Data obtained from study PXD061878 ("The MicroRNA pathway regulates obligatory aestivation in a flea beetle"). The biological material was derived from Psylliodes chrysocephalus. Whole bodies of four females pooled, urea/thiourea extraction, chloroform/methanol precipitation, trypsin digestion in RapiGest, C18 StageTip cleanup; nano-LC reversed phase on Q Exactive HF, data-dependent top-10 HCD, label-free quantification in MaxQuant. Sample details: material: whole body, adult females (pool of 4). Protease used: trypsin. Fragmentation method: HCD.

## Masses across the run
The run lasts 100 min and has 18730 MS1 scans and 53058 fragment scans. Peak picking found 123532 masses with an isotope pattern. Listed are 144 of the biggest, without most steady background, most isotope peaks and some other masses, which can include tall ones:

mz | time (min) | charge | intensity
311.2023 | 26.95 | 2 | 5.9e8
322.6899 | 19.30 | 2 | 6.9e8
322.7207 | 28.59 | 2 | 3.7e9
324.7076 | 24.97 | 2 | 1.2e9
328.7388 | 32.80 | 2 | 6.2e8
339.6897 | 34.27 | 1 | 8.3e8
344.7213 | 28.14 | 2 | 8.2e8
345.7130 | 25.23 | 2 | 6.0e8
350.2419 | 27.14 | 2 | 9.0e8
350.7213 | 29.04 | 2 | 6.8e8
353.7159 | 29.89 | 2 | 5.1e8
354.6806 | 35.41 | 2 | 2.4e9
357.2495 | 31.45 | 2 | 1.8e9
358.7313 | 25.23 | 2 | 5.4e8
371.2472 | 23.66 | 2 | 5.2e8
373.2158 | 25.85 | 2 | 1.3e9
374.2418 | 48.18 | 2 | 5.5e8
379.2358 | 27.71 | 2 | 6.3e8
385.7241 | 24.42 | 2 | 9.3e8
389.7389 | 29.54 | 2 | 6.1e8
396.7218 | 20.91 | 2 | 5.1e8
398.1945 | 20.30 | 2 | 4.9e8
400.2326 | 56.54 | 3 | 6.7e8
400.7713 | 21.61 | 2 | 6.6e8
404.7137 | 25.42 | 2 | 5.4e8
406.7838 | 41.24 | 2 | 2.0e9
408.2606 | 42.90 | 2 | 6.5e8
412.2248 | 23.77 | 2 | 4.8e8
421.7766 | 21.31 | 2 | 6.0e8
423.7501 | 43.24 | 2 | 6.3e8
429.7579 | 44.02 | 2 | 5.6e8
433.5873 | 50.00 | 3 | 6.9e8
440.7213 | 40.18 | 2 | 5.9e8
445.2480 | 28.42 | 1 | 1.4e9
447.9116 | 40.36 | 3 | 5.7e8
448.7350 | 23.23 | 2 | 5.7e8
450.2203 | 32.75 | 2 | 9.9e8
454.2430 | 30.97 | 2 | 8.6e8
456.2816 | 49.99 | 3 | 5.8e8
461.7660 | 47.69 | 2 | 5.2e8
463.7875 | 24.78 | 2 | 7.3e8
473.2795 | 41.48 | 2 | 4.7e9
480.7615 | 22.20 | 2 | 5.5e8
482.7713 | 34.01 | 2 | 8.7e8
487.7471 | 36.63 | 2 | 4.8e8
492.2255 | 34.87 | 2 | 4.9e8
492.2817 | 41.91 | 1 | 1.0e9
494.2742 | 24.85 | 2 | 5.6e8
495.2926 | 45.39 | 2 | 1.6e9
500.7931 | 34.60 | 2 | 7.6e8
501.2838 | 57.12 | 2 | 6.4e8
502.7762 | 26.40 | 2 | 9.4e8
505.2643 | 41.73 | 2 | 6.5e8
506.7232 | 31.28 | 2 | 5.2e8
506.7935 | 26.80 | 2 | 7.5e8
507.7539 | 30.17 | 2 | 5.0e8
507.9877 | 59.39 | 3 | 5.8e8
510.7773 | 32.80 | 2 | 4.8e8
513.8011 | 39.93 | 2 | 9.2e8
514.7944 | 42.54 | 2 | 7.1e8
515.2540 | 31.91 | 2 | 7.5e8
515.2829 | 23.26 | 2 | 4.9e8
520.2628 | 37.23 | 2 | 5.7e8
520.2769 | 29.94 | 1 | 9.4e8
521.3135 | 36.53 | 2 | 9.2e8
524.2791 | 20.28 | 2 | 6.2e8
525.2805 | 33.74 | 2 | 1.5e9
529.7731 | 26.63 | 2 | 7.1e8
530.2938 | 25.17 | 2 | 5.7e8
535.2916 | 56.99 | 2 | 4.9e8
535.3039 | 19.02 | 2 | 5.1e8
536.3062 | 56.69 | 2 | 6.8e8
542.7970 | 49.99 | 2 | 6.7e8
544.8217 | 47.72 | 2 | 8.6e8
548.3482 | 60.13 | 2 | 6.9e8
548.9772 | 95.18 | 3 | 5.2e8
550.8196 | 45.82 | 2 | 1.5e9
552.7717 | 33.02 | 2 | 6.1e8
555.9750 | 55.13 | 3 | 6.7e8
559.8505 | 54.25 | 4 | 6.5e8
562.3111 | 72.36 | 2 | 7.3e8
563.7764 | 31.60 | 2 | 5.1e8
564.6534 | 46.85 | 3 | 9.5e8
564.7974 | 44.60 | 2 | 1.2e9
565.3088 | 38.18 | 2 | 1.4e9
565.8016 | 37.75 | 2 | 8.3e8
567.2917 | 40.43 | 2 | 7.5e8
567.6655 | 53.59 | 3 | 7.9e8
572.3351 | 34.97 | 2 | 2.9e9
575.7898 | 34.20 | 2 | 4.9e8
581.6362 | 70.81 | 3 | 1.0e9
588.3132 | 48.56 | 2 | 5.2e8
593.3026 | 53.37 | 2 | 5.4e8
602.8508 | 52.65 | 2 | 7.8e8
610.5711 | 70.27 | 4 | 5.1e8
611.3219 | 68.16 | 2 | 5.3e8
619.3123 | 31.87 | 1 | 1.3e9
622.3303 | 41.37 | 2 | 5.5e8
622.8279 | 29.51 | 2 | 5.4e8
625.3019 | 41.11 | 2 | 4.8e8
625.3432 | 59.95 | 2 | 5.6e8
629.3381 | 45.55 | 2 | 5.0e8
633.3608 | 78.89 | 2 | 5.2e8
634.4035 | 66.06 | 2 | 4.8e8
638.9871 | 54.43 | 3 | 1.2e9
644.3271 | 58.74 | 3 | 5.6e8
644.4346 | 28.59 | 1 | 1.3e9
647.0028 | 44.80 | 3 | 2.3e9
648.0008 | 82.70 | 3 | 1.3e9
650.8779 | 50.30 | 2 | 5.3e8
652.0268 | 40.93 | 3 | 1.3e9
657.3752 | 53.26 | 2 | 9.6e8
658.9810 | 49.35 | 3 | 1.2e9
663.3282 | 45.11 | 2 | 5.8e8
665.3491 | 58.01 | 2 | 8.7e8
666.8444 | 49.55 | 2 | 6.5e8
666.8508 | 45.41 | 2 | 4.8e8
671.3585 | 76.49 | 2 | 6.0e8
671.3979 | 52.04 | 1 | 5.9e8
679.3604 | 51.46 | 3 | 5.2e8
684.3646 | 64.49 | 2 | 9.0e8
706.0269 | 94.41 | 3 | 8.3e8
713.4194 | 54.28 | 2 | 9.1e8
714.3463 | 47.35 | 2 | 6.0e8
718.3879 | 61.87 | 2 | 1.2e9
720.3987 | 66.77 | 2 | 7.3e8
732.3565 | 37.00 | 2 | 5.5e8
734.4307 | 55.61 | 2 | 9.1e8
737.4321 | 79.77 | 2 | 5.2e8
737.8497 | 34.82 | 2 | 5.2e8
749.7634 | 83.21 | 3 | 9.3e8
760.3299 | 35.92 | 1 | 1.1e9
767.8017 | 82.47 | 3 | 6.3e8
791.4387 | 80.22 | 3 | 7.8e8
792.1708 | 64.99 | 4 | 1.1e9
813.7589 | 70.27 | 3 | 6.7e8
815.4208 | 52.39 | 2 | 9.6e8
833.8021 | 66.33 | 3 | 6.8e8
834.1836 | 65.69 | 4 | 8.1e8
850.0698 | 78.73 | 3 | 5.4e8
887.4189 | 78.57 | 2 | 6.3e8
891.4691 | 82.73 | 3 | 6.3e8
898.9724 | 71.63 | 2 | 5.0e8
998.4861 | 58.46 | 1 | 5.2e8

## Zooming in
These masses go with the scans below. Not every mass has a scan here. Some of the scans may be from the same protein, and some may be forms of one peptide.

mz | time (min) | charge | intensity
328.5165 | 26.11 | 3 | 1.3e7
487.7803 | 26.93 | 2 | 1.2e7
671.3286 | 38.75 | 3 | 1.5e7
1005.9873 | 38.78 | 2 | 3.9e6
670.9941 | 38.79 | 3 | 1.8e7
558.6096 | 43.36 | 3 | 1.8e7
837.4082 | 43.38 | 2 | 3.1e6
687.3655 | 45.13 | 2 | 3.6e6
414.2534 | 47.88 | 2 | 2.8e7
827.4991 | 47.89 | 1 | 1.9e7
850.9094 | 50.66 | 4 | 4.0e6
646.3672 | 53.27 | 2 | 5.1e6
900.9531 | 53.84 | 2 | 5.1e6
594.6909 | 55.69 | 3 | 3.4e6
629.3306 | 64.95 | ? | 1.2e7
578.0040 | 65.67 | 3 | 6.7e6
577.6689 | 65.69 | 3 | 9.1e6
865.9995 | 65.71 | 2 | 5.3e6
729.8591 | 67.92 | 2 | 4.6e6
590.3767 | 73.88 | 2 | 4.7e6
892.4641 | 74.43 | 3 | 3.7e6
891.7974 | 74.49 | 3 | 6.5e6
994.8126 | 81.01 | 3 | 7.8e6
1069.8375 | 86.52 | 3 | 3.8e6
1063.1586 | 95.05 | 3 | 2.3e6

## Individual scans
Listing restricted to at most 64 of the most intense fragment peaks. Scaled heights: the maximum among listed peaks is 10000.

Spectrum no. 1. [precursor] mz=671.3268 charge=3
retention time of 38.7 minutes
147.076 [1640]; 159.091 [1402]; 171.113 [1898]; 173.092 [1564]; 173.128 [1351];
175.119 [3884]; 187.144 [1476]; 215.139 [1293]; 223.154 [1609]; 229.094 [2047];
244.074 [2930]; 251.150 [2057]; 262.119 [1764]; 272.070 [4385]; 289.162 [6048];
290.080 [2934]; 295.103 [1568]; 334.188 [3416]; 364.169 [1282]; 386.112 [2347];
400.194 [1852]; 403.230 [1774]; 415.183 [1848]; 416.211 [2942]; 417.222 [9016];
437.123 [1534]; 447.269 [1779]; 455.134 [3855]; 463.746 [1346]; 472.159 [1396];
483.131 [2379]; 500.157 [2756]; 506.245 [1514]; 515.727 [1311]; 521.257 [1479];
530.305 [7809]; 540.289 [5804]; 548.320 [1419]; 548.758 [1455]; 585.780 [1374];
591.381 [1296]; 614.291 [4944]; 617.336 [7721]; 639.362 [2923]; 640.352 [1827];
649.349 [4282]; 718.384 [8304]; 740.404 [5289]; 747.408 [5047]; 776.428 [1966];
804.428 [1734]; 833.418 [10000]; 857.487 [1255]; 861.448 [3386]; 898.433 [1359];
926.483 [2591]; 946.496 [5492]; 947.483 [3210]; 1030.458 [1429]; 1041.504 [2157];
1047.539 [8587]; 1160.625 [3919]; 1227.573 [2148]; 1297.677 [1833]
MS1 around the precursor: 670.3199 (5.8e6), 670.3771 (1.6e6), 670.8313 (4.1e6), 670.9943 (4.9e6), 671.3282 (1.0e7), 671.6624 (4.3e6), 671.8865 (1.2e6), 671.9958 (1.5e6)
Likeliest peptide: EC(cam)NNPVHITLDTSLQGGR at M+1
Reliability: 0.99
Could also be: none
Annotation: 175.119 = y1 | 187.144 = int IT-CO | 215.139 = int IT | 223.154 = int HI-CO | 229.094 = int NN | 251.150 = int HI | 272.070 = b2-H2O | 289.162 = y3 | 290.080 = b2 | 334.188 = int PVH | 386.112 = b3-H2O | 400.194 = y4-NH3 | 417.222 = y4 | 447.269 = int PVHI | 500.157 = b4-H2O | 530.305 = y5 | 548.320 = int PVHIT | 617.336 = y6 | 649.349 = y12++ | 718.384 = y7 | 747.408 = y14++ | 804.428 = y15++ | 833.418 = y8 | 861.448 = y16++ | 946.496 = y9 | 1047.539 = y10 | 1160.625 = y11 | 1297.677 = y12

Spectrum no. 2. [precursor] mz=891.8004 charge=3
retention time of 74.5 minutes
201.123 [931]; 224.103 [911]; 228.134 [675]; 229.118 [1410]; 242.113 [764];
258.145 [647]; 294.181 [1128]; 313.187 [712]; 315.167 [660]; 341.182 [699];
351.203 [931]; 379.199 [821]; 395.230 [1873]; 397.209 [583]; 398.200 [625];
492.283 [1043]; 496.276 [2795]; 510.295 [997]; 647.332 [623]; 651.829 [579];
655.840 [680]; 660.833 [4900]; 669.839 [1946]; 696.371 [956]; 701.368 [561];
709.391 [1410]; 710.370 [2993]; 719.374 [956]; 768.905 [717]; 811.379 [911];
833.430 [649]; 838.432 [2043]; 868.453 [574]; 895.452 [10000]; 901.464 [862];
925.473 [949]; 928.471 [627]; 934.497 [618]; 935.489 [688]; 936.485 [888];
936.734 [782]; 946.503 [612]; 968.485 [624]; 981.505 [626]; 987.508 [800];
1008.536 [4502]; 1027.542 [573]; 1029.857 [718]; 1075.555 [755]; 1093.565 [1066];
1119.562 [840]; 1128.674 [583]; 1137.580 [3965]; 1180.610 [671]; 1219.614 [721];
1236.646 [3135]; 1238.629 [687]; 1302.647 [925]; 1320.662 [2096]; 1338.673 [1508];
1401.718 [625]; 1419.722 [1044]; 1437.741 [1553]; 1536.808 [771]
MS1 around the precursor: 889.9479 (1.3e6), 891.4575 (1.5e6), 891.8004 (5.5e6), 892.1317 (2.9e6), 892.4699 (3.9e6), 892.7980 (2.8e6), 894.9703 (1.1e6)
Likeliest peptide: EGPLILGHEFSGTVVELGENVTTFK
Reliability: 0.99
Could also be: none
Annotation: 201.123 = int TV | 229.118 = int VE | 258.145 = int GTV | 294.181 = y2 | 315.167 = int NVT | 379.199 = b4-H2O | 395.230 = y3 | 397.209 = b4 | 492.283 = b5-H2O | 496.276 = y4 | 510.295 = b5 | 660.833 = b13-H2O++ | 669.839 = b13++ | 709.391 = y6 | 710.370 = b14-H2O++ | 719.374 = b14++ | 768.905 = b15++ | 833.430 = b16++ | 838.432 = y7 | 895.452 = y8 | 946.503 = b9 | 1008.536 = y9 | 1075.555 = b10-H2O | 1093.565 = b10 | 1119.562 = y10-H2O | 1137.580 = y10 | 1180.610 = b11 | 1219.614 = b12-H2O | 1236.646 = y11 | 1320.662 = b13-H2O | 1338.673 = b13 | 1419.722 = b14-H2O | 1437.741 = b14 | 1536.808 = b15

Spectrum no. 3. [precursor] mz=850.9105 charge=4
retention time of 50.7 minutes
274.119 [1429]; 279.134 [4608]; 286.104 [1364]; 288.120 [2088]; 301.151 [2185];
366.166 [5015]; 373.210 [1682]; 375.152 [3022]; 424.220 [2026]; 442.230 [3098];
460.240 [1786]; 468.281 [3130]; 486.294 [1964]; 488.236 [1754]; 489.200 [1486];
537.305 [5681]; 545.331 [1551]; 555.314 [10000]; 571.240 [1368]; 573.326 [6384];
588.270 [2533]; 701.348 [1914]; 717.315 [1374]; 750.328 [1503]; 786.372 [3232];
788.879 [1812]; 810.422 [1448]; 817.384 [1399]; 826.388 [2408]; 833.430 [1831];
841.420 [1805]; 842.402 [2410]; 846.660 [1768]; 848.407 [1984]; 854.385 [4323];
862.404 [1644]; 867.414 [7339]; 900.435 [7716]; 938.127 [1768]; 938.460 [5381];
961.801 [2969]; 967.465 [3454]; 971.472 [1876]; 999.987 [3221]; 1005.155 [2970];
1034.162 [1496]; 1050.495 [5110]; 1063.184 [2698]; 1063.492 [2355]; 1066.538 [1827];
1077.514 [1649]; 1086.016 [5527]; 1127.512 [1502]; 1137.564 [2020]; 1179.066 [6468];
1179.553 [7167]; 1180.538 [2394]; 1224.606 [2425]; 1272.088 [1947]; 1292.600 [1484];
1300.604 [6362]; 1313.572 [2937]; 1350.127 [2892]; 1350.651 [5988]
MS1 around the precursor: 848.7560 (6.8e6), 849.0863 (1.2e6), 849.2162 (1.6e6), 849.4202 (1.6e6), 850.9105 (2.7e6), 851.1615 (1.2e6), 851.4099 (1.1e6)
Likeliest peptide: VNSSEAIVGWWATGHEVTNHSAVIHEYYSR at M+1
Reliability: 0.99
Could also be: none
Annotation: 288.120 = int SEA | 301.151 = b3 | 375.152 = int SSEA | 571.240 = b6-NH3 | 588.270 = b6 | 701.348 = b7 | 717.315 = y5 | 786.372 = y20+++ | 788.879 = y13++ | 848.407 = y21+++ | 854.385 = y6 | 867.414 = y22+++ | 900.435 = y23+++ | 938.127 = b26+++ | 938.460 = b26+++ iso1 | 961.801 = y25+++ | 967.465 = y7 | 971.472 = y16++ | 999.987 = y17++ | 1050.495 = y18++ | 1066.538 = y8 | 1077.514 = y19-NH3++ | 1086.016 = y19++ | 1137.564 = y9 | 1179.066 = y20++ | 1224.606 = y10 | 1272.088 = y21++ | 1300.604 = y22++ | 1350.127 = y23++

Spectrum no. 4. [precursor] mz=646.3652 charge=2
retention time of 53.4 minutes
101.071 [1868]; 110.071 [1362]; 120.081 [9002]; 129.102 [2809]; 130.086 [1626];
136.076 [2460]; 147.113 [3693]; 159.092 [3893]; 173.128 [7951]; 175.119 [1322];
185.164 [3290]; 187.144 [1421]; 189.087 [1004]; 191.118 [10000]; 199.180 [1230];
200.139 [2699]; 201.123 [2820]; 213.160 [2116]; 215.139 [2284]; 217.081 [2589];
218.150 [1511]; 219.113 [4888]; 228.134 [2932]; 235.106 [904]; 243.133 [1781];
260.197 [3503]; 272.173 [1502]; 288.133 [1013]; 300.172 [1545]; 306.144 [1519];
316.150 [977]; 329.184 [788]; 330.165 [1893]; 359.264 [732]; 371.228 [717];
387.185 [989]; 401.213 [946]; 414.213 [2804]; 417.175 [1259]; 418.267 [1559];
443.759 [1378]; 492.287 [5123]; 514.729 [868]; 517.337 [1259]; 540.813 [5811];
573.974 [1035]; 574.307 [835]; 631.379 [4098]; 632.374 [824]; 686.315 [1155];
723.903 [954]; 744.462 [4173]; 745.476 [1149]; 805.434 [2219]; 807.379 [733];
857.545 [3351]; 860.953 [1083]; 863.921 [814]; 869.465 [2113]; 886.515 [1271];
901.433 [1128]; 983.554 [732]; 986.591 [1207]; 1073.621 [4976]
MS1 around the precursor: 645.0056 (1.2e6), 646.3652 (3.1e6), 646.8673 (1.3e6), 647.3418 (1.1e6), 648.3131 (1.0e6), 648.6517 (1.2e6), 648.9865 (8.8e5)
Likeliest peptide: AFSELINGTVLK
Reliability: 0.99
Could also be: none
Annotation: 120.081 = F immonium | 129.102 = y1-H2O | 130.086 = y1-NH3 | 147.113 = y1 | 191.118 = a2 | 219.113 = b2 | 260.197 = y2 | 288.133 = b3-H2O | 306.144 = b3 | 330.165 = int SEL | 359.264 = y3 | 371.228 = int GTVL | 417.175 = b4-H2O | 517.337 = y5 | 631.379 = y6 | 744.462 = y7 | 857.545 = y8 | 986.591 = y9 | 1073.621 = y10

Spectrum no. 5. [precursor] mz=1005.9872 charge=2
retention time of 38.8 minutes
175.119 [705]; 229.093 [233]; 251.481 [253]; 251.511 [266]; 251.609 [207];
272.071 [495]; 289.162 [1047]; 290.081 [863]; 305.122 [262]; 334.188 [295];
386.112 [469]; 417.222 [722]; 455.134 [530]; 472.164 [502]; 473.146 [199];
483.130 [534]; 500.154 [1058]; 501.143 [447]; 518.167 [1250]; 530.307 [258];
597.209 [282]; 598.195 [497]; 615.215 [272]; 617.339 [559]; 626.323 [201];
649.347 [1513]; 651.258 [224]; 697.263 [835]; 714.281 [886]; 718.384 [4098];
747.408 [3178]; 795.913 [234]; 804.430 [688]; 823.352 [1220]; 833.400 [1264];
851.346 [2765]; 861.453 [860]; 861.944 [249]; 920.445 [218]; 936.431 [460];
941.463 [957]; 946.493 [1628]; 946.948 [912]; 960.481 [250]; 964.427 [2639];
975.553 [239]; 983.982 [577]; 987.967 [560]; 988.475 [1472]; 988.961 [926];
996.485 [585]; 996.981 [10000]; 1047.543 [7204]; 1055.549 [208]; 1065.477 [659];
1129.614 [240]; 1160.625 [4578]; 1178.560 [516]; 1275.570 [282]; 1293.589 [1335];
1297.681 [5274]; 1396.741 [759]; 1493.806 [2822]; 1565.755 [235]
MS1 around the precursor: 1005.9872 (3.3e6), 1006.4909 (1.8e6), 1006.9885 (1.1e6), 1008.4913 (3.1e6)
Likeliest peptide: EC(cam)NNPVHITLDTSLQGGR
Reliability: 0.99
Could also be: none
Annotation: 175.119 = y1 | 229.093 = int NN | 272.071 = b2-H2O | 289.162 = y3 | 290.081 = b2 | 334.188 = int PVH | 386.112 = b3-H2O | 417.222 = y4 | 500.154 = b4-H2O | 501.143 = b4-NH3 | 518.167 = b4 | 530.307 = y5 | 597.209 = b5-H2O | 598.195 = b5-NH3 | 615.215 = b5 | 617.339 = y6 | 649.347 = y12++ | 697.263 = b6-NH3 | 714.281 = b6 | 718.384 = y7 | 747.408 = y14++ | 795.913 = y15-NH3++ | 804.430 = y15++ | 823.352 = a7 | 851.346 = b7 | 861.453 = y16++ | 936.431 = a8 | 941.463 = y17++ | 946.493 = y9 | 964.427 = b8 | 996.981 = parent-H2O++ | 1047.543 = y10 | 1065.477 = b9 | 1160.625 = y11 | 1178.560 = b10 | 1275.570 = b11-H2O | 1293.589 = b11 | 1297.681 = y12 | 1396.741 = y13 | 1493.806 = y14

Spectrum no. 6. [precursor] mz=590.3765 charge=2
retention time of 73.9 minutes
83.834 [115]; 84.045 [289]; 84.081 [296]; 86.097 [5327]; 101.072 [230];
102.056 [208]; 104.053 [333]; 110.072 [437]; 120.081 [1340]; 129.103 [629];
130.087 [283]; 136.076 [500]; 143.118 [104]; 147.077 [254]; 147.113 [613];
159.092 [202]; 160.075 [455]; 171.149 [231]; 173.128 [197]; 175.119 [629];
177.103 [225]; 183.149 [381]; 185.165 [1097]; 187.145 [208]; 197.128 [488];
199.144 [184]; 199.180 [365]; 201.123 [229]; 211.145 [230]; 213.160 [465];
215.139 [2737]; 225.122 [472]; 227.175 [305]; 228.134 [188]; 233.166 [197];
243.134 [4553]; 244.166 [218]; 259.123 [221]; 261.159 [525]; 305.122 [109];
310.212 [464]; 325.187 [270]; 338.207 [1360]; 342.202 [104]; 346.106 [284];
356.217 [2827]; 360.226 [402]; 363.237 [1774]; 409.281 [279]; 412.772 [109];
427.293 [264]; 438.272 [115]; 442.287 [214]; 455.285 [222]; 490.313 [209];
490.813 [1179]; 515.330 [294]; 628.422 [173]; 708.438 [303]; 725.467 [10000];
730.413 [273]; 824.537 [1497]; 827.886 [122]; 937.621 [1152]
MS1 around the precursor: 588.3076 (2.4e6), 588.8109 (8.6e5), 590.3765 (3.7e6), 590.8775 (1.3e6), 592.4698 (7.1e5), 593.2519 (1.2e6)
Likeliest peptide: ELLVPLNILR
Reliability: 0.99
Could also be: none
Annotation: 84.045 = E-H2O immonium | 86.097 = L/I immonium | 102.056 = a1 | 175.119 = y1 | 183.149 = int PL-CO | 185.165 = int LV-CO | 197.128 = int VP | 199.180 = int LL-CO | 211.145 = int PL | 213.160 = int LV | 215.139 = a2 | 225.122 = b2-H2O | 227.175 = int LL | 228.134 = int LN | 243.134 = b2 | 310.212 = int LVP | 325.187 = int PLN | 338.207 = b3-H2O | 356.217 = b3 | 363.237 = y6++ | 412.772 = y7++ | 427.293 = a4 | 438.272 = int PLNI | 455.285 = b4 | 515.330 = y4 | 628.422 = y5 | 708.438 = y6-NH3 | 725.467 = y6 | 824.537 = y7 | 937.621 = y8

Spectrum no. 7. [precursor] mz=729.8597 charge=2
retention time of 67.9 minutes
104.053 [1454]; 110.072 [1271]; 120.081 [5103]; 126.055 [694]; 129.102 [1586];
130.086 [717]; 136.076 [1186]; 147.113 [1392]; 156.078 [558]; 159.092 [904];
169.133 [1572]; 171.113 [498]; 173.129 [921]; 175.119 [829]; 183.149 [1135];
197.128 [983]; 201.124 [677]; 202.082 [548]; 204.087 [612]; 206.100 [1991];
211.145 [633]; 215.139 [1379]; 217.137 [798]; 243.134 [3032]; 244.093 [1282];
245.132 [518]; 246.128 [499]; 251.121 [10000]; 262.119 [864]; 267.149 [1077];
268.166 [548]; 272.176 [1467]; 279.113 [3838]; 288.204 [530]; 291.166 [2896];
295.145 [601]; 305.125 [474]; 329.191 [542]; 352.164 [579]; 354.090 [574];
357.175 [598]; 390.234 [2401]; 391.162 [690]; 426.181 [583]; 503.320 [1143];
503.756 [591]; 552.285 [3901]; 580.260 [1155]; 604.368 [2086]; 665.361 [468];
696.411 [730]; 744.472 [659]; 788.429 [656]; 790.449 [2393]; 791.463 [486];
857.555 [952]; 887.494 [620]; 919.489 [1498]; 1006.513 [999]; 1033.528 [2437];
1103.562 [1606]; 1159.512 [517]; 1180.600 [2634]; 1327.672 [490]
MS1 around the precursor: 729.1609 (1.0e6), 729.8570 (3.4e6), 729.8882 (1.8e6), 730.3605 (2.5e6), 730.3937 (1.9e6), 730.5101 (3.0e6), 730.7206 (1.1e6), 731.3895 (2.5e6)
Likeliest peptide: MFFNEWTIVGSK
Reliability: 0.99
Could also be: none
Annotation: 104.053 = M immonium | 120.081 = F immonium | 129.102 = y1-H2O | 130.086 = y1-NH3 | 147.113 = y1 | 159.092 = W immonium | 197.128 = int TI-H2O | 215.139 = int TI | 244.093 = int NE | 251.121 = a2 | 262.119 = int FN | 267.149 = int FF-CO | 279.113 = b2 | 291.166 = y3 | 295.145 = int FF | 390.234 = y4 | 391.162 = int FNE | 426.181 = b3 | 503.320 = y5 | 604.368 = y6 | 790.449 = y7 | 919.489 = y8 | 1033.528 = y9 | 1180.600 = y10 | 1327.672 = y11

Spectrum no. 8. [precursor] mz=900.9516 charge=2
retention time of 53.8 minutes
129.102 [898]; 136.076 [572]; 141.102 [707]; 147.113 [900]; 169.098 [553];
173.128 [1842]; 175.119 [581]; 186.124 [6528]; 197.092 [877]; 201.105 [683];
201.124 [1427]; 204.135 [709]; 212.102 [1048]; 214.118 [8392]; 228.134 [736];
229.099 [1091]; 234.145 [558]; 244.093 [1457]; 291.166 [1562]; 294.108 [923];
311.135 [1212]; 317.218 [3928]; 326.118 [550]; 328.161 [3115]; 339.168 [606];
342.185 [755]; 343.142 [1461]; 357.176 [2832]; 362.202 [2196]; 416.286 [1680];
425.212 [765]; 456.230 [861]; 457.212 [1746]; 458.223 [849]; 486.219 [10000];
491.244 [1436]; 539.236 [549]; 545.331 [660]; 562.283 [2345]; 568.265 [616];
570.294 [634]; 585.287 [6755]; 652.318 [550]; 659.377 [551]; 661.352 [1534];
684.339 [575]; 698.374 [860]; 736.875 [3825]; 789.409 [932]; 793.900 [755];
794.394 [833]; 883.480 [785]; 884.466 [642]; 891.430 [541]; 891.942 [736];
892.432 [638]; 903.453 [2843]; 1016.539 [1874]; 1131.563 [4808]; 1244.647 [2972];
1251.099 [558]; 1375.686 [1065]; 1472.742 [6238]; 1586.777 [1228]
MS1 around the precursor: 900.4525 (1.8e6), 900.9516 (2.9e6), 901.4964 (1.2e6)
Likeliest peptide: NVNPMLDLNQVAEAGSK at M+1
Reliability: 0.99
Could also be: none
Annotation: 129.102 = y1-H2O | 147.113 = y1 | 186.124 = a2 | 197.092 = b2-NH3 | 201.105 = int PM-CO | 212.102 = int NP | 214.118 = b2 | 228.134 = int LN | 229.099 = int PM | 234.145 = y2 | 291.166 = y3 | 311.135 = b3-NH3 | 328.161 = b3 | 342.185 = int PML | 343.142 = int NPM | 362.202 = y4 | 425.212 = b4 | 456.230 = int NPML | 457.212 = int PMLD | 491.244 = y5 | 562.283 = y6 | 570.294 = int PMLDL | 652.318 = b6-NH3 | 661.352 = y7 | 684.339 = int PMLDLN | 736.875 = y14++ | 789.409 = y8 | 793.900 = y15++ | 891.942 = parent-NH3++ | 903.453 = y9 | 1016.539 = y10 | 1131.563 = y11 | 1244.647 = y12 | 1375.686 = y13 | 1472.742 = y14 | 1586.777 = y15

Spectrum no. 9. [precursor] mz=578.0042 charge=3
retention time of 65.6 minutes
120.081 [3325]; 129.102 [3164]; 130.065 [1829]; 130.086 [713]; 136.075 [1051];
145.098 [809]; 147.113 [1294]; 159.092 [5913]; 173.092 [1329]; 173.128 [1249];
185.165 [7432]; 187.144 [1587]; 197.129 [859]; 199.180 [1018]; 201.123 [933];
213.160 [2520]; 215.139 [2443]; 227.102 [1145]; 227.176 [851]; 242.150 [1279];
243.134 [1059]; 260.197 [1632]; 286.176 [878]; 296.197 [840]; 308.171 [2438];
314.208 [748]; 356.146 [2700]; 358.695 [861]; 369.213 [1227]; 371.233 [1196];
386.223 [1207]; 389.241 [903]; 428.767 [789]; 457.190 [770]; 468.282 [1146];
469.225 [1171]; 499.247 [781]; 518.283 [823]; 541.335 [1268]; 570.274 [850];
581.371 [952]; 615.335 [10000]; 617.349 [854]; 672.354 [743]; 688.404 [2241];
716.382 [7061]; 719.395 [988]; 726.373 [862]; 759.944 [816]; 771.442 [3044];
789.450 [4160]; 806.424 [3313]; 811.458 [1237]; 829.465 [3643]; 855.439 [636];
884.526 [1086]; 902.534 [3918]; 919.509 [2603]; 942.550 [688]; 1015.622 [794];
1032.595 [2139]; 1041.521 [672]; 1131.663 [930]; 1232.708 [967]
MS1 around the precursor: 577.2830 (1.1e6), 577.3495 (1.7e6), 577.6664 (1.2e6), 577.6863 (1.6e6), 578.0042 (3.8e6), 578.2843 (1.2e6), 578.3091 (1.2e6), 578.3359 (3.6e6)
Likeliest peptide: KLELGFTLLTPEELK at M+1
Reliability: 0.99
Could also be: none
Annotation: 120.081 = F immonium | 129.102 = y1-H2O | 130.086 = y1-NH3 | 147.113 = y1 | 187.144 = int TL-CO | 197.129 = int TL-H2O | 199.180 = int LL-CO | 215.139 = int TL | 227.102 = int PE | 227.176 = int LL | 243.134 = int LE | 260.197 = y2 | 308.171 = y5++ | 356.146 = int PEE | 358.695 = y6++ | 386.223 = b7-H2O++ | 389.241 = y3 | 457.190 = int TPEE | 469.225 = int PEEL | 518.283 = y4 | 541.335 = b5 | 615.335 = y5 | 688.404 = b6 | 716.382 = y6 | 771.442 = b7-H2O | 789.450 = b7 | 811.458 = y7-H2O | 829.465 = y7 | 884.526 = b8-H2O | 902.534 = b8 | 942.550 = y8 | 1015.622 = b9

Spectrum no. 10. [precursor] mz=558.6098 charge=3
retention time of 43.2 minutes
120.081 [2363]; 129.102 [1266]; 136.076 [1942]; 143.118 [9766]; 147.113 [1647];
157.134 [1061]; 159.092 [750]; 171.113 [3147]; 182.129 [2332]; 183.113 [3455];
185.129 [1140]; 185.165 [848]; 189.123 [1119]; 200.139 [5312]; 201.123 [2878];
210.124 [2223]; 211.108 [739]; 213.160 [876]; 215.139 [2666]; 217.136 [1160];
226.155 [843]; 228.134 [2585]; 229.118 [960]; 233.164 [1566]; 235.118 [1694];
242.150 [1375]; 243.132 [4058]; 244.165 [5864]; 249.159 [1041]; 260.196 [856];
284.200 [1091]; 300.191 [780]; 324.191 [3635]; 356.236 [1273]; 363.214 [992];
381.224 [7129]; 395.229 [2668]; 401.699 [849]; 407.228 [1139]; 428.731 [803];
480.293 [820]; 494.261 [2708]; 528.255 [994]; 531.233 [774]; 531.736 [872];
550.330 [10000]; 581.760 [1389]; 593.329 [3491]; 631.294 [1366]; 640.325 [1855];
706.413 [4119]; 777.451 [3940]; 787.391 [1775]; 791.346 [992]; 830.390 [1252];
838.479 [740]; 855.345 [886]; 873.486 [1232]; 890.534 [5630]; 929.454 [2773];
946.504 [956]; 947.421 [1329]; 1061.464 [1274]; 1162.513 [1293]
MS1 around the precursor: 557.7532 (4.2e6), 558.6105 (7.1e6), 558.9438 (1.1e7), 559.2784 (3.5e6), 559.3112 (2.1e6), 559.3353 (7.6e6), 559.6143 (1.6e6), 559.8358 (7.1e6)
Likeliest peptide: GIIEVTNC(cam)FC(cam)VPHK
Reliability: 0.95
Could also be: GIIEVTNC(cam)FC(cam)VHPK (prob. 0.05)
The order of two neighbouring residues is in doubt.
Annotation, taking the likeliest candidate: 120.081 = F immonium | 129.102 = y1-H2O | 143.118 = a2 | 147.113 = y1 | 171.113 = b2 | 284.200 = b3 | 363.214 = y3-H2O | 381.224 = y3 | 395.229 = b4-H2O | 480.293 = y4 | 531.233 = y8++ | 531.736 = y8++ iso1 | 581.760 = y9++ | 631.294 = y10++ | 640.325 = y5 | 787.391 = y6 | 947.421 = y7 | 1061.464 = y8 | 1162.513 = y9
Probably co-isolated: QVLALVSYPK, charge 2, m/z 559.33; its peaks: 228.134 = b2 | 244.165 = y2 | 407.228 = y3 | 494.261 = y4 | 593.329 = y5 | 706.413 = y6 | 777.451 = y7 | 890.534 = y8

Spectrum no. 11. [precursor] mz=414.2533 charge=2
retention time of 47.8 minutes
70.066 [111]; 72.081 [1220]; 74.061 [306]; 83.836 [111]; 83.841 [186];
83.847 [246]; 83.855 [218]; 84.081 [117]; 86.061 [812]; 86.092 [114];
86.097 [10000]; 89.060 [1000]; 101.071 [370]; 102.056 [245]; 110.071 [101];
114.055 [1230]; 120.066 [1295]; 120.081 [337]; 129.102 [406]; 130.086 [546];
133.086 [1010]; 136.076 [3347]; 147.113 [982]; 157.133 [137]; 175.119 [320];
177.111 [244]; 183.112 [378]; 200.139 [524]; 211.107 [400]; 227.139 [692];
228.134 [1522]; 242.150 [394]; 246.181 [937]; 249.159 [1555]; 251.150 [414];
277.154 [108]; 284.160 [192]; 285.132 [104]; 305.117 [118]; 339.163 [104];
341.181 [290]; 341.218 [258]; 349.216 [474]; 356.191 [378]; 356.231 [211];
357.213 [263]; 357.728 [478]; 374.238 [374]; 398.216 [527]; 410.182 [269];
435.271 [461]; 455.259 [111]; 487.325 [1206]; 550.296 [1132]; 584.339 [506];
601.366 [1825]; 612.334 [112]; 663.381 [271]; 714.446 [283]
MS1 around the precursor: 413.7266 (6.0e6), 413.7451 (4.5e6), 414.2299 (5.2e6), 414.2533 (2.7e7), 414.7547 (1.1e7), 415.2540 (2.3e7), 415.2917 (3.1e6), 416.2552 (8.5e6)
Likeliest peptide: (ac)-ALNLQVK
Reliability: 0.99
Could also be: none
Annotation: 72.081 = V immonium | 84.081 = K-NH3 immonium | 86.061 = a1 | 86.097 = L/I immonium | 101.071 = Q immonium | 114.055 = b1 | 129.102 = y1-H2O | 130.086 = y1-NH3 | 147.113 = y1 | 200.139 = int LN-CO | 227.139 = b2 | 228.134 = int LN | 242.150 = int LQ | 246.181 = y2 | 341.181 = b3 | 341.218 = int LNL | 349.216 = y6-NH3++ | 356.191 = int NLQ | 356.231 = y3-H2O | 357.213 = y3-NH3 | 357.728 = y6++ | 374.238 = y3 | 455.259 = int NLQV | 487.325 = y4 | 584.339 = y5-NH3 | 601.366 = y5 | 663.381 = b6-H2O | 714.446 = y6

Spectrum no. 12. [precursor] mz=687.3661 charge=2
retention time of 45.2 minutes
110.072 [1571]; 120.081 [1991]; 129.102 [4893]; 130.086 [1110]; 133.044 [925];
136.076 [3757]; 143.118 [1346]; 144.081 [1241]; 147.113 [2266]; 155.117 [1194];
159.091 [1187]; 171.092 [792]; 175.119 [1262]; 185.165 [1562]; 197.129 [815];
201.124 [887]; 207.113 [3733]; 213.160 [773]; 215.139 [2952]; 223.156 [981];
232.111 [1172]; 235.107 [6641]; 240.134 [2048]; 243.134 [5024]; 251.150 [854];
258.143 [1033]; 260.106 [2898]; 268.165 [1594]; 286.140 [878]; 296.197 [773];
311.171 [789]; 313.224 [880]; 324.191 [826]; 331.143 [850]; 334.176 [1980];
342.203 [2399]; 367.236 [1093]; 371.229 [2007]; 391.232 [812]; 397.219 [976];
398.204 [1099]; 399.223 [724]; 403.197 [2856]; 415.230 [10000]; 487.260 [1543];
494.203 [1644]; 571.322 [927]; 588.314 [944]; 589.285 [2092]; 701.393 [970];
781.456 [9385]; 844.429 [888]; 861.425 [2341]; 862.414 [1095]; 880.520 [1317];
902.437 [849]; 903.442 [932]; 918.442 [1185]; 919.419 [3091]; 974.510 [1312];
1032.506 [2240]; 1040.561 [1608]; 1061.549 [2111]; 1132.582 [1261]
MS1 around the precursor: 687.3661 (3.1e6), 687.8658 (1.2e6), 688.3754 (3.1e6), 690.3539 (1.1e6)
Likeliest peptide: AYVC(cam)VPLGVPNGK
Reliability: 0.99
Could also be: none
Annotation: 129.102 = y1-H2O | 130.086 = y1-NH3 | 133.044 = C(cam) immonium | 136.076 = Y immonium | 147.113 = y1 | 207.113 = a2 | 235.107 = b2 | 268.165 = int PLG | 311.171 = int VPN | 334.176 = b3 | 367.236 = int VPLG | 391.232 = y8++ | 397.219 = y4-H2O | 398.204 = y4-NH3 | 415.230 = y4 | 494.203 = b4 | 571.322 = y6 | 781.456 = y8 | 880.520 = y9 | 1040.561 = y10

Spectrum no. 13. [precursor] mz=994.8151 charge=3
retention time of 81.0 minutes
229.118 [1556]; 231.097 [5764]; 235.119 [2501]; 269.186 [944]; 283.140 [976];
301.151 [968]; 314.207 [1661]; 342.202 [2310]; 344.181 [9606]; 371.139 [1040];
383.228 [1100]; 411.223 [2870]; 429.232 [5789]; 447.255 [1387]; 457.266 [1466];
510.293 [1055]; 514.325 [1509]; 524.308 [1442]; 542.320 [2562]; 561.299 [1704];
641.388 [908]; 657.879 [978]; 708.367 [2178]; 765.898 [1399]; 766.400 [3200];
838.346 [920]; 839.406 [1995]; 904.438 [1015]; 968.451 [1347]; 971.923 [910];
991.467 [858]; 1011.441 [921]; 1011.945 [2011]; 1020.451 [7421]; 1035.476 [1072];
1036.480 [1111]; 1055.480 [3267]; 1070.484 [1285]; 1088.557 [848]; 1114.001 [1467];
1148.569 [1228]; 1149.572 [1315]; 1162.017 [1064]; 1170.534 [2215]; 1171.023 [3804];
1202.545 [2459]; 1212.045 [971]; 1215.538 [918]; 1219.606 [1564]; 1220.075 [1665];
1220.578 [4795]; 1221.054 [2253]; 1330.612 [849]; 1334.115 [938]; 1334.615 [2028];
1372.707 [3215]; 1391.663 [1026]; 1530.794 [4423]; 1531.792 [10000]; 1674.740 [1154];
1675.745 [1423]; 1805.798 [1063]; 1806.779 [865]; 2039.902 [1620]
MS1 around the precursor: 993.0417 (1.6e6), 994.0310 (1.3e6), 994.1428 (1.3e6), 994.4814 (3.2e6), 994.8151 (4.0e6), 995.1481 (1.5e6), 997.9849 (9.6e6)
Likeliest peptide: SLLDLVNSVPHMTNEQFSEMFNSNVK at M+2
Reliability: 0.98
Could also be: none
Annotation: 283.140 = int VNS-H2O | 301.151 = int VNS | 314.207 = b3 | 342.202 = int LLD | 411.223 = b4-H2O | 429.232 = b4 | 447.255 = y4 | 514.325 = a5 | 524.308 = b5-H2O | 542.320 = b5 | 561.299 = y5 | 641.388 = b6 | 708.367 = y6 | 839.406 = y7 | 968.451 = y8 | 971.923 = y16++ | 1011.441 = y17-H2O++ | 1011.945 = y17-NH3++ | 1020.451 = y17++ | 1055.480 = y9 | 1162.017 = y20-NH3++ | 1170.534 = y20++ | 1202.545 = y10 | 1330.612 = y11 | 1334.115 = y23++ | 1334.615 = y23++ iso1 | 1674.740 = y14 | 1675.745 = y14 iso1 | 1805.798 = y15 | 2039.902 = y17

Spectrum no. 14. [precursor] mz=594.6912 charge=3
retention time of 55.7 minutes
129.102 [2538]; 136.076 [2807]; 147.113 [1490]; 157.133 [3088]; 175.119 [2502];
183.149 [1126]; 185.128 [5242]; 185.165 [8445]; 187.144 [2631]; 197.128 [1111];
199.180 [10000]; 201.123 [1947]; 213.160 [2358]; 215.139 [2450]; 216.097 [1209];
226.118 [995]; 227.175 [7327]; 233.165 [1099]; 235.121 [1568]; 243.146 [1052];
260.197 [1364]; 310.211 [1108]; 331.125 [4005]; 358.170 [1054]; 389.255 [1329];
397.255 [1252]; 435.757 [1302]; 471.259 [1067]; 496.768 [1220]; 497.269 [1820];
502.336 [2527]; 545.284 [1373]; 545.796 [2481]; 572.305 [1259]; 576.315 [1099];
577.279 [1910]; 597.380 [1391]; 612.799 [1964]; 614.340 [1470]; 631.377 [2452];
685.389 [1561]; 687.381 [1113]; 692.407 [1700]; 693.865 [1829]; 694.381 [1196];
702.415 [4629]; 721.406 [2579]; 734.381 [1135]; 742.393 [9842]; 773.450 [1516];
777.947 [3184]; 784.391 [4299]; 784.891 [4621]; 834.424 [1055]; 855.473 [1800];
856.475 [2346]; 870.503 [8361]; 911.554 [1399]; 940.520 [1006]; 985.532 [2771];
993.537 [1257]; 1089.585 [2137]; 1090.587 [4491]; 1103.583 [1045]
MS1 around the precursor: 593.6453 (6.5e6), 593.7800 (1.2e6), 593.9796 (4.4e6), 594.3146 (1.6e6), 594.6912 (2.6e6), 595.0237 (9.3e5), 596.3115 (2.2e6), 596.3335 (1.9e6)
Likeliest peptide: LLLTLNKDPAAELTIR at M+1
Reliability: 0.99
Could also be: none
Annotation: 175.119 = y1 | 199.180 = a2 | 227.175 = b2 | 358.170 = int NKD | 389.255 = y3 | 435.757 = y8++ | 471.259 = int LNKD | 502.336 = y4 | 614.340 = y11++ | 631.377 = y5 | 685.389 = y6-NH3 | 702.415 = y6 | 721.406 = y13++ | 773.450 = y7 | 777.947 = y14++ | 870.503 = y8 | 911.554 = b8 | 985.532 = y9

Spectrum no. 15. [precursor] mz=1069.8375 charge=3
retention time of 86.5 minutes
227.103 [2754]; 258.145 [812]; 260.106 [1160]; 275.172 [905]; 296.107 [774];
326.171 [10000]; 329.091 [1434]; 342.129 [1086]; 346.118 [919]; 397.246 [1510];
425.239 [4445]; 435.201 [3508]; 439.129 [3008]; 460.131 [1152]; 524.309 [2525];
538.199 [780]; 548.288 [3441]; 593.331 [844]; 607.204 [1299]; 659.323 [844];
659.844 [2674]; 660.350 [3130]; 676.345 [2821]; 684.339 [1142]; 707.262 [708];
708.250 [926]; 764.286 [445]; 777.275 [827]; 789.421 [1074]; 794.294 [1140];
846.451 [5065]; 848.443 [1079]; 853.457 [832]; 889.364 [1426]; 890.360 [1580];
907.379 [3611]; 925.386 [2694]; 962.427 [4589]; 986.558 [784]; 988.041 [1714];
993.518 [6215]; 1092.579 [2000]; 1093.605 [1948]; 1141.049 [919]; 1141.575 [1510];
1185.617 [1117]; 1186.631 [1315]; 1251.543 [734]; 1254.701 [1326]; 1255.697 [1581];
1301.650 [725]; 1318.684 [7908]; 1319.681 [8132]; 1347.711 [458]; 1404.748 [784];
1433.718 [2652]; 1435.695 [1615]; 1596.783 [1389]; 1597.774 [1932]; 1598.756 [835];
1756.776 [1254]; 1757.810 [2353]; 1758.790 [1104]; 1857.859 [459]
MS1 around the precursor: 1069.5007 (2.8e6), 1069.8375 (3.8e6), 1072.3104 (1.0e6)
Likeliest peptide: QGC(cam)MFTSIPIDVVC(cam)YDPEVFGLQLC(cam)QK at M+3
Reliability: 0.99
Could also be: none
Annotation: 227.103 = int PE | 258.145 = y2-NH3 | 260.106 = int VC(cam) | 275.172 = y2 | 326.171 = int PID | 329.091 = b3-NH3 | 342.129 = int DPE | 346.118 = b3 | 425.239 = int PIDV | 435.201 = y3 | 439.129 = int C(cam)YD | 460.131 = b4-NH3 | 524.309 = int PIDVV | 538.199 = int VC(cam)YD | 548.288 = y4 | 607.204 = b5-NH3 | 659.323 = y5-NH3 | 659.844 = y11++ | 660.350 = y11++ iso1 | 676.345 = y5 | 684.339 = int PIDVVC(cam) | 707.262 = b6-H2O | 708.250 = b6-NH3 | 789.421 = y6 | 794.294 = b7-H2O | 846.451 = y7 | 907.379 = b8-H2O | 925.386 = b8 | 993.518 = y8 | 1092.579 = y9 | 1301.650 = y11-NH3 | 1318.684 = y11 | 1319.681 = y11 iso1 | 1433.718 = y12 | 1596.783 = y13 | 1597.774 = y13 iso1

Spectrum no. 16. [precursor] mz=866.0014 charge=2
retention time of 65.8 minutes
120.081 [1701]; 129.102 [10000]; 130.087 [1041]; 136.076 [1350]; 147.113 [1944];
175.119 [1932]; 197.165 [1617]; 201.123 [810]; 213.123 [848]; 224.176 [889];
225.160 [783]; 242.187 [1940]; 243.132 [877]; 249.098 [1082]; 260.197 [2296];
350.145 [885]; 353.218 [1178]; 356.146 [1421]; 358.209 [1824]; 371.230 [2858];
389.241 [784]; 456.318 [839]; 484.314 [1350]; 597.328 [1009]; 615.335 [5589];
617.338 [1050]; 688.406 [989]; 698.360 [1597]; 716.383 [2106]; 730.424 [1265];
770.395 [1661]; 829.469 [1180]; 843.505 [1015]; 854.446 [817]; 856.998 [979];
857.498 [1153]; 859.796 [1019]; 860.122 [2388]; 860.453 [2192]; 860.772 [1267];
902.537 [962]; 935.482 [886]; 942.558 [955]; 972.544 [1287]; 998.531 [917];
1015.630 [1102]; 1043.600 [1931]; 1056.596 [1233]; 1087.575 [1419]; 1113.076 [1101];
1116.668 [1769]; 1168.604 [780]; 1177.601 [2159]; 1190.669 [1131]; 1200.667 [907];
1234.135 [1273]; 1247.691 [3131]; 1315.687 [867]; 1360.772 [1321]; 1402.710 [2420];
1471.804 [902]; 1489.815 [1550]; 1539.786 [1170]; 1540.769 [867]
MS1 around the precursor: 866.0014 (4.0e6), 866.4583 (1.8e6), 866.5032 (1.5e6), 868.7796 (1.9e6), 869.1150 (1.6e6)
Likeliest peptide: KLELGFTLLTPEELK
Reliability: 0.99
Could also be: none
Annotation: 120.081 = F immonium | 129.102 = y1-H2O | 130.087 = y1-NH3 | 147.113 = y1 | 224.176 = b2-H2O | 225.160 = b2-NH3 | 242.187 = b2 | 243.132 = int LE | 260.197 = y2 | 353.218 = b3-H2O | 356.146 = int PEE | 371.230 = b3 | 389.241 = y3 | 456.318 = a4 | 484.314 = b4 | 597.328 = y5-H2O | 615.335 = y5 | 688.406 = b6 | 716.383 = y6 | 829.469 = y7 | 856.998 = parent-H2O++ | 857.498 = parent-H2O++ iso1 | 902.537 = b8 | 942.558 = y8 | 1015.630 = b9 | 1043.600 = y9 | 1116.668 = b10 | 1190.669 = y10 | 1247.691 = y11 | 1360.772 = y12 | 1471.804 = b13 | 1489.815 = y13

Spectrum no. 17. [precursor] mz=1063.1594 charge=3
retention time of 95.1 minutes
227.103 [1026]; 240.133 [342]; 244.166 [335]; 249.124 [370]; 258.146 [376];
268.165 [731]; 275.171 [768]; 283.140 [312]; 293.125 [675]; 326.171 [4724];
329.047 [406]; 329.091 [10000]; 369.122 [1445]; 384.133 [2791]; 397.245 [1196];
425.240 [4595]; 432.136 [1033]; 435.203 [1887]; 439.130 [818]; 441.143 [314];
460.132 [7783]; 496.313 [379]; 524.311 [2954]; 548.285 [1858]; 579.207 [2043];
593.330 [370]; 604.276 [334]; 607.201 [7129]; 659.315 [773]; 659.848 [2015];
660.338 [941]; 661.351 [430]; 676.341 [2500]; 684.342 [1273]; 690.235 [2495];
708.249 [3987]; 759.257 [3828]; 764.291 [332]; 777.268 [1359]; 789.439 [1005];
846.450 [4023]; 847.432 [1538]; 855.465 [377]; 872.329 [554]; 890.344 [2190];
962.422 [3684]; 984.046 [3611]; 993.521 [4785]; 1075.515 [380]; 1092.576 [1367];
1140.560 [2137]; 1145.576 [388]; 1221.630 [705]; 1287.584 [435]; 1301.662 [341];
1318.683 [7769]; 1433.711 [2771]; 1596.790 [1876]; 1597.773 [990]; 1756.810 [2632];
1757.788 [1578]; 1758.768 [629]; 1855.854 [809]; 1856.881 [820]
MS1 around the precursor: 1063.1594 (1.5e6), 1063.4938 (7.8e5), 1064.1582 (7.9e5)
Likeliest peptide: (pyro)-QGC(cam)MFTSIPIDVVC(cam)YDPEVFGLQLC(cam)QK
Reliability: 0.99
Could also be: none
Annotation: 227.103 = int PE | 249.124 = int FT | 258.146 = y2-NH3 | 275.171 = y2 | 326.171 = int PID | 329.091 = b3 | 425.240 = int PIDV | 432.136 = a4 | 435.203 = y3 | 439.130 = int C(cam)YD | 460.132 = b4 | 524.311 = int PIDVV | 548.285 = y4 | 579.207 = a5 | 607.201 = b5 | 659.315 = y5-NH3 | 659.848 = y11++ | 676.341 = y5 | 684.342 = int PIDVVC(cam) | 690.235 = b6-H2O | 708.249 = b6 | 777.268 = b7-H2O | 789.439 = y6 | 846.450 = y7 | 890.344 = b8-H2O | 993.521 = y8 | 1092.576 = y9 | 1140.560 = y19++ | 1221.630 = y10 | 1301.662 = y11-NH3 | 1318.683 = y11 | 1433.711 = y12 | 1596.790 = y13 | 1756.810 = y14 | 1855.854 = y15

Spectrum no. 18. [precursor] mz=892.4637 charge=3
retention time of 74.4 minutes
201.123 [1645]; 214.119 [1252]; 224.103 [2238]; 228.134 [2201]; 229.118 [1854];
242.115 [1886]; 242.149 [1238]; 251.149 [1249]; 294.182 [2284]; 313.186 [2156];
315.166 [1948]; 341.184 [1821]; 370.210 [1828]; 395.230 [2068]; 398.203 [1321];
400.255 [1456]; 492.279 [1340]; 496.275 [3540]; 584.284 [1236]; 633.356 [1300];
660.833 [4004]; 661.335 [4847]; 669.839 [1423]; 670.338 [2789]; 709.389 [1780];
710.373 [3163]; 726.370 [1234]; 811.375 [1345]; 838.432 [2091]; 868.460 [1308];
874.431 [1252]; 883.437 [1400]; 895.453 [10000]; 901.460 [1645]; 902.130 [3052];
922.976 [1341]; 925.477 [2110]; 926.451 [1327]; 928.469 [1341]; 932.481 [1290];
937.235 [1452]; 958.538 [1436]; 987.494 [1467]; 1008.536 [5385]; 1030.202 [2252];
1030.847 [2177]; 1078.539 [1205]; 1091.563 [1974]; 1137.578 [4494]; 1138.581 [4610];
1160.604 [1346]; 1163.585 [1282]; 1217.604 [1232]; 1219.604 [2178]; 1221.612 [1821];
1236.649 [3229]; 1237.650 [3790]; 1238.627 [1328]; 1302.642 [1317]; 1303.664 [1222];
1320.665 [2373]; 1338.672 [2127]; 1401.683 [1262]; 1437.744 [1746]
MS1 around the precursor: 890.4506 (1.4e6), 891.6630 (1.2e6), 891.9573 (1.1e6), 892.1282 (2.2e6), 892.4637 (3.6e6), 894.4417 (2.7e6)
Likeliest peptide: EGPLILGHEFSGTVVELGENVTTFK at M+2
Reliability: 0.90
Could also be: none
Annotation: 294.182 = y2 | 315.166 = int NVT | 395.230 = y3 | 492.279 = b5-H2O | 496.275 = y4 | 660.833 = b13-H2O++ | 661.335 = b13-H2O++ iso1 | 669.839 = b13++ | 670.338 = b13++ iso1 | 709.389 = y6 | 710.373 = b14-H2O++ | 838.432 = y7 | 895.453 = y8 | 1008.536 = y9 | 1137.578 = y10 | 1138.581 = y10 iso1 | 1219.604 = b12-H2O | 1236.649 = y11 | 1237.650 = y11 iso1 | 1320.665 = b13-H2O | 1338.672 = b13 | 1437.744 = b14

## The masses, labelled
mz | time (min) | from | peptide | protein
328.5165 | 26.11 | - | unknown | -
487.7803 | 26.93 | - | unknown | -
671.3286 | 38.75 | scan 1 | EC(cam)NNPVHITLDTSLQGGR at M+1 | Eukaryotic translation initiation factor 3 subunit F (A0A9P0GBX3)
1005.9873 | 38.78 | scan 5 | EC(cam)NNPVHITLDTSLQGGR | Eukaryotic translation initiation factor 3 subunit F (A0A9P0GBX3)
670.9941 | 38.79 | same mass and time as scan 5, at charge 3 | EC(cam)NNPVHITLDTSLQGGR | Eukaryotic translation initiation factor 3 subunit F (A0A9P0GBX3)
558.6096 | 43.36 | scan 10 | GIIEVTNC(cam)FC(cam)VPHK | Eukaryotic translation initiation factor 3 subunit F (A0A9P0GBX3)
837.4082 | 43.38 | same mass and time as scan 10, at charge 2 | GIIEVTNC(cam)FC(cam)VPHK | Eukaryotic translation initiation factor 3 subunit F (A0A9P0GBX3)
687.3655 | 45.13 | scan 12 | AYVC(cam)VPLGVPNGK | Eukaryotic translation initiation factor 3 subunit F (A0A9P0GBX3)
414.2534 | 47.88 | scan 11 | (ac)-ALNLQVK | Eukaryotic translation initiation factor 3 subunit F (A0A9P0GBX3)
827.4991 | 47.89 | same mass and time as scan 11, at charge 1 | (ac)-ALNLQVK | Eukaryotic translation initiation factor 3 subunit F (A0A9P0GBX3)
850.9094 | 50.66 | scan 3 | VNSSEAIVGWWATGHEVTNHSAVIHEYYSR at M+1 | Eukaryotic translation initiation factor 3 subunit F (A0A9P0GBX3)
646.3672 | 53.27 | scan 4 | AFSELINGTVLK | Alcohol dehydrogenase (A0A9P0CZS3)
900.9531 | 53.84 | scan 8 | NVNPMLDLNQVAEAGSK at M+1 | Eukaryotic translation initiation factor 3 subunit F (A0A9P0GBX3)
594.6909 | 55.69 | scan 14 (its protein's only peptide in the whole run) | LLLTLNKDPAAELTIR at M+1 | alpha-1,2-Mannosidase (A0A9P0D3G9) (rests on one peptide)
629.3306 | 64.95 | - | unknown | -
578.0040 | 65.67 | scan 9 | KLELGFTLLTPEELK at M+1 | Alcohol dehydrogenase (A0A9P0CZS3)
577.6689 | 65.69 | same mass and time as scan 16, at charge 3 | KLELGFTLLTPEELK | Alcohol dehydrogenase (A0A9P0CZS3)
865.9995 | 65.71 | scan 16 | KLELGFTLLTPEELK | Alcohol dehydrogenase (A0A9P0CZS3)
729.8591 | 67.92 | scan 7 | MFFNEWTIVGSK | Alcohol dehydrogenase (A0A9P0CZS3)
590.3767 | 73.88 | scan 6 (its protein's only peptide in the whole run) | ELLVPLNILR | alpha-1,2-Mannosidase (A0A9P0D3G9) (rests on one peptide)
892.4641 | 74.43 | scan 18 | EGPLILGHEFSGTVVELGENVTTFK at M+2 | Alcohol dehydrogenase (A0A9P0CZS3)
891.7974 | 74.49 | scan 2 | EGPLILGHEFSGTVVELGENVTTFK | Alcohol dehydrogenase (A0A9P0CZS3)
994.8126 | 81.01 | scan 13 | SLLDLVNSVPHMTNEQFSEMFNSNVK at M+2 | Eukaryotic translation initiation factor 3 subunit F (A0A9P0GBX3)
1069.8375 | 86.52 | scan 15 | QGC(cam)MFTSIPIDVVC(cam)YDPEVFGLQLC(cam)QK at M+3 | Eukaryotic translation initiation factor 3 subunit F (A0A9P0GBX3)
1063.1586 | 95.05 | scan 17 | (pyro)-QGC(cam)MFTSIPIDVVC(cam)YDPEVFGLQLC(cam)QK | Eukaryotic translation initiation factor 3 subunit F (A0A9P0GBX3)

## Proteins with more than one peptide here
- Scans 1, 3, 5, 8, 10, 11, 12, 13, 15 and 17: 8 peptides of Eukaryotic translation initiation factor 3 subunit F (PSYICH_LOCUS5008, A0A9P0GBX3). These scans cover residues 2-8, 42-55, 78-125, 130-169, 180-196 and 225-250 of its 278 residues.
- Scans 2, 4, 7, 9, 16 and 18: 4 peptides of Alcohol dehydrogenase (PSYICH_LOCUS9713, A0A9P0CZS3). These scans cover residues 54-78, 207-221, 277-288 and 327-338 of its 344 residues.
- Scans 6 and 14: 2 peptides of alpha-1,2-Mannosidase (PSYICH_LOCUS13870, A0A9P0D3G9). These scans cover residues 741-756 and 851-860 of its 1006 residues.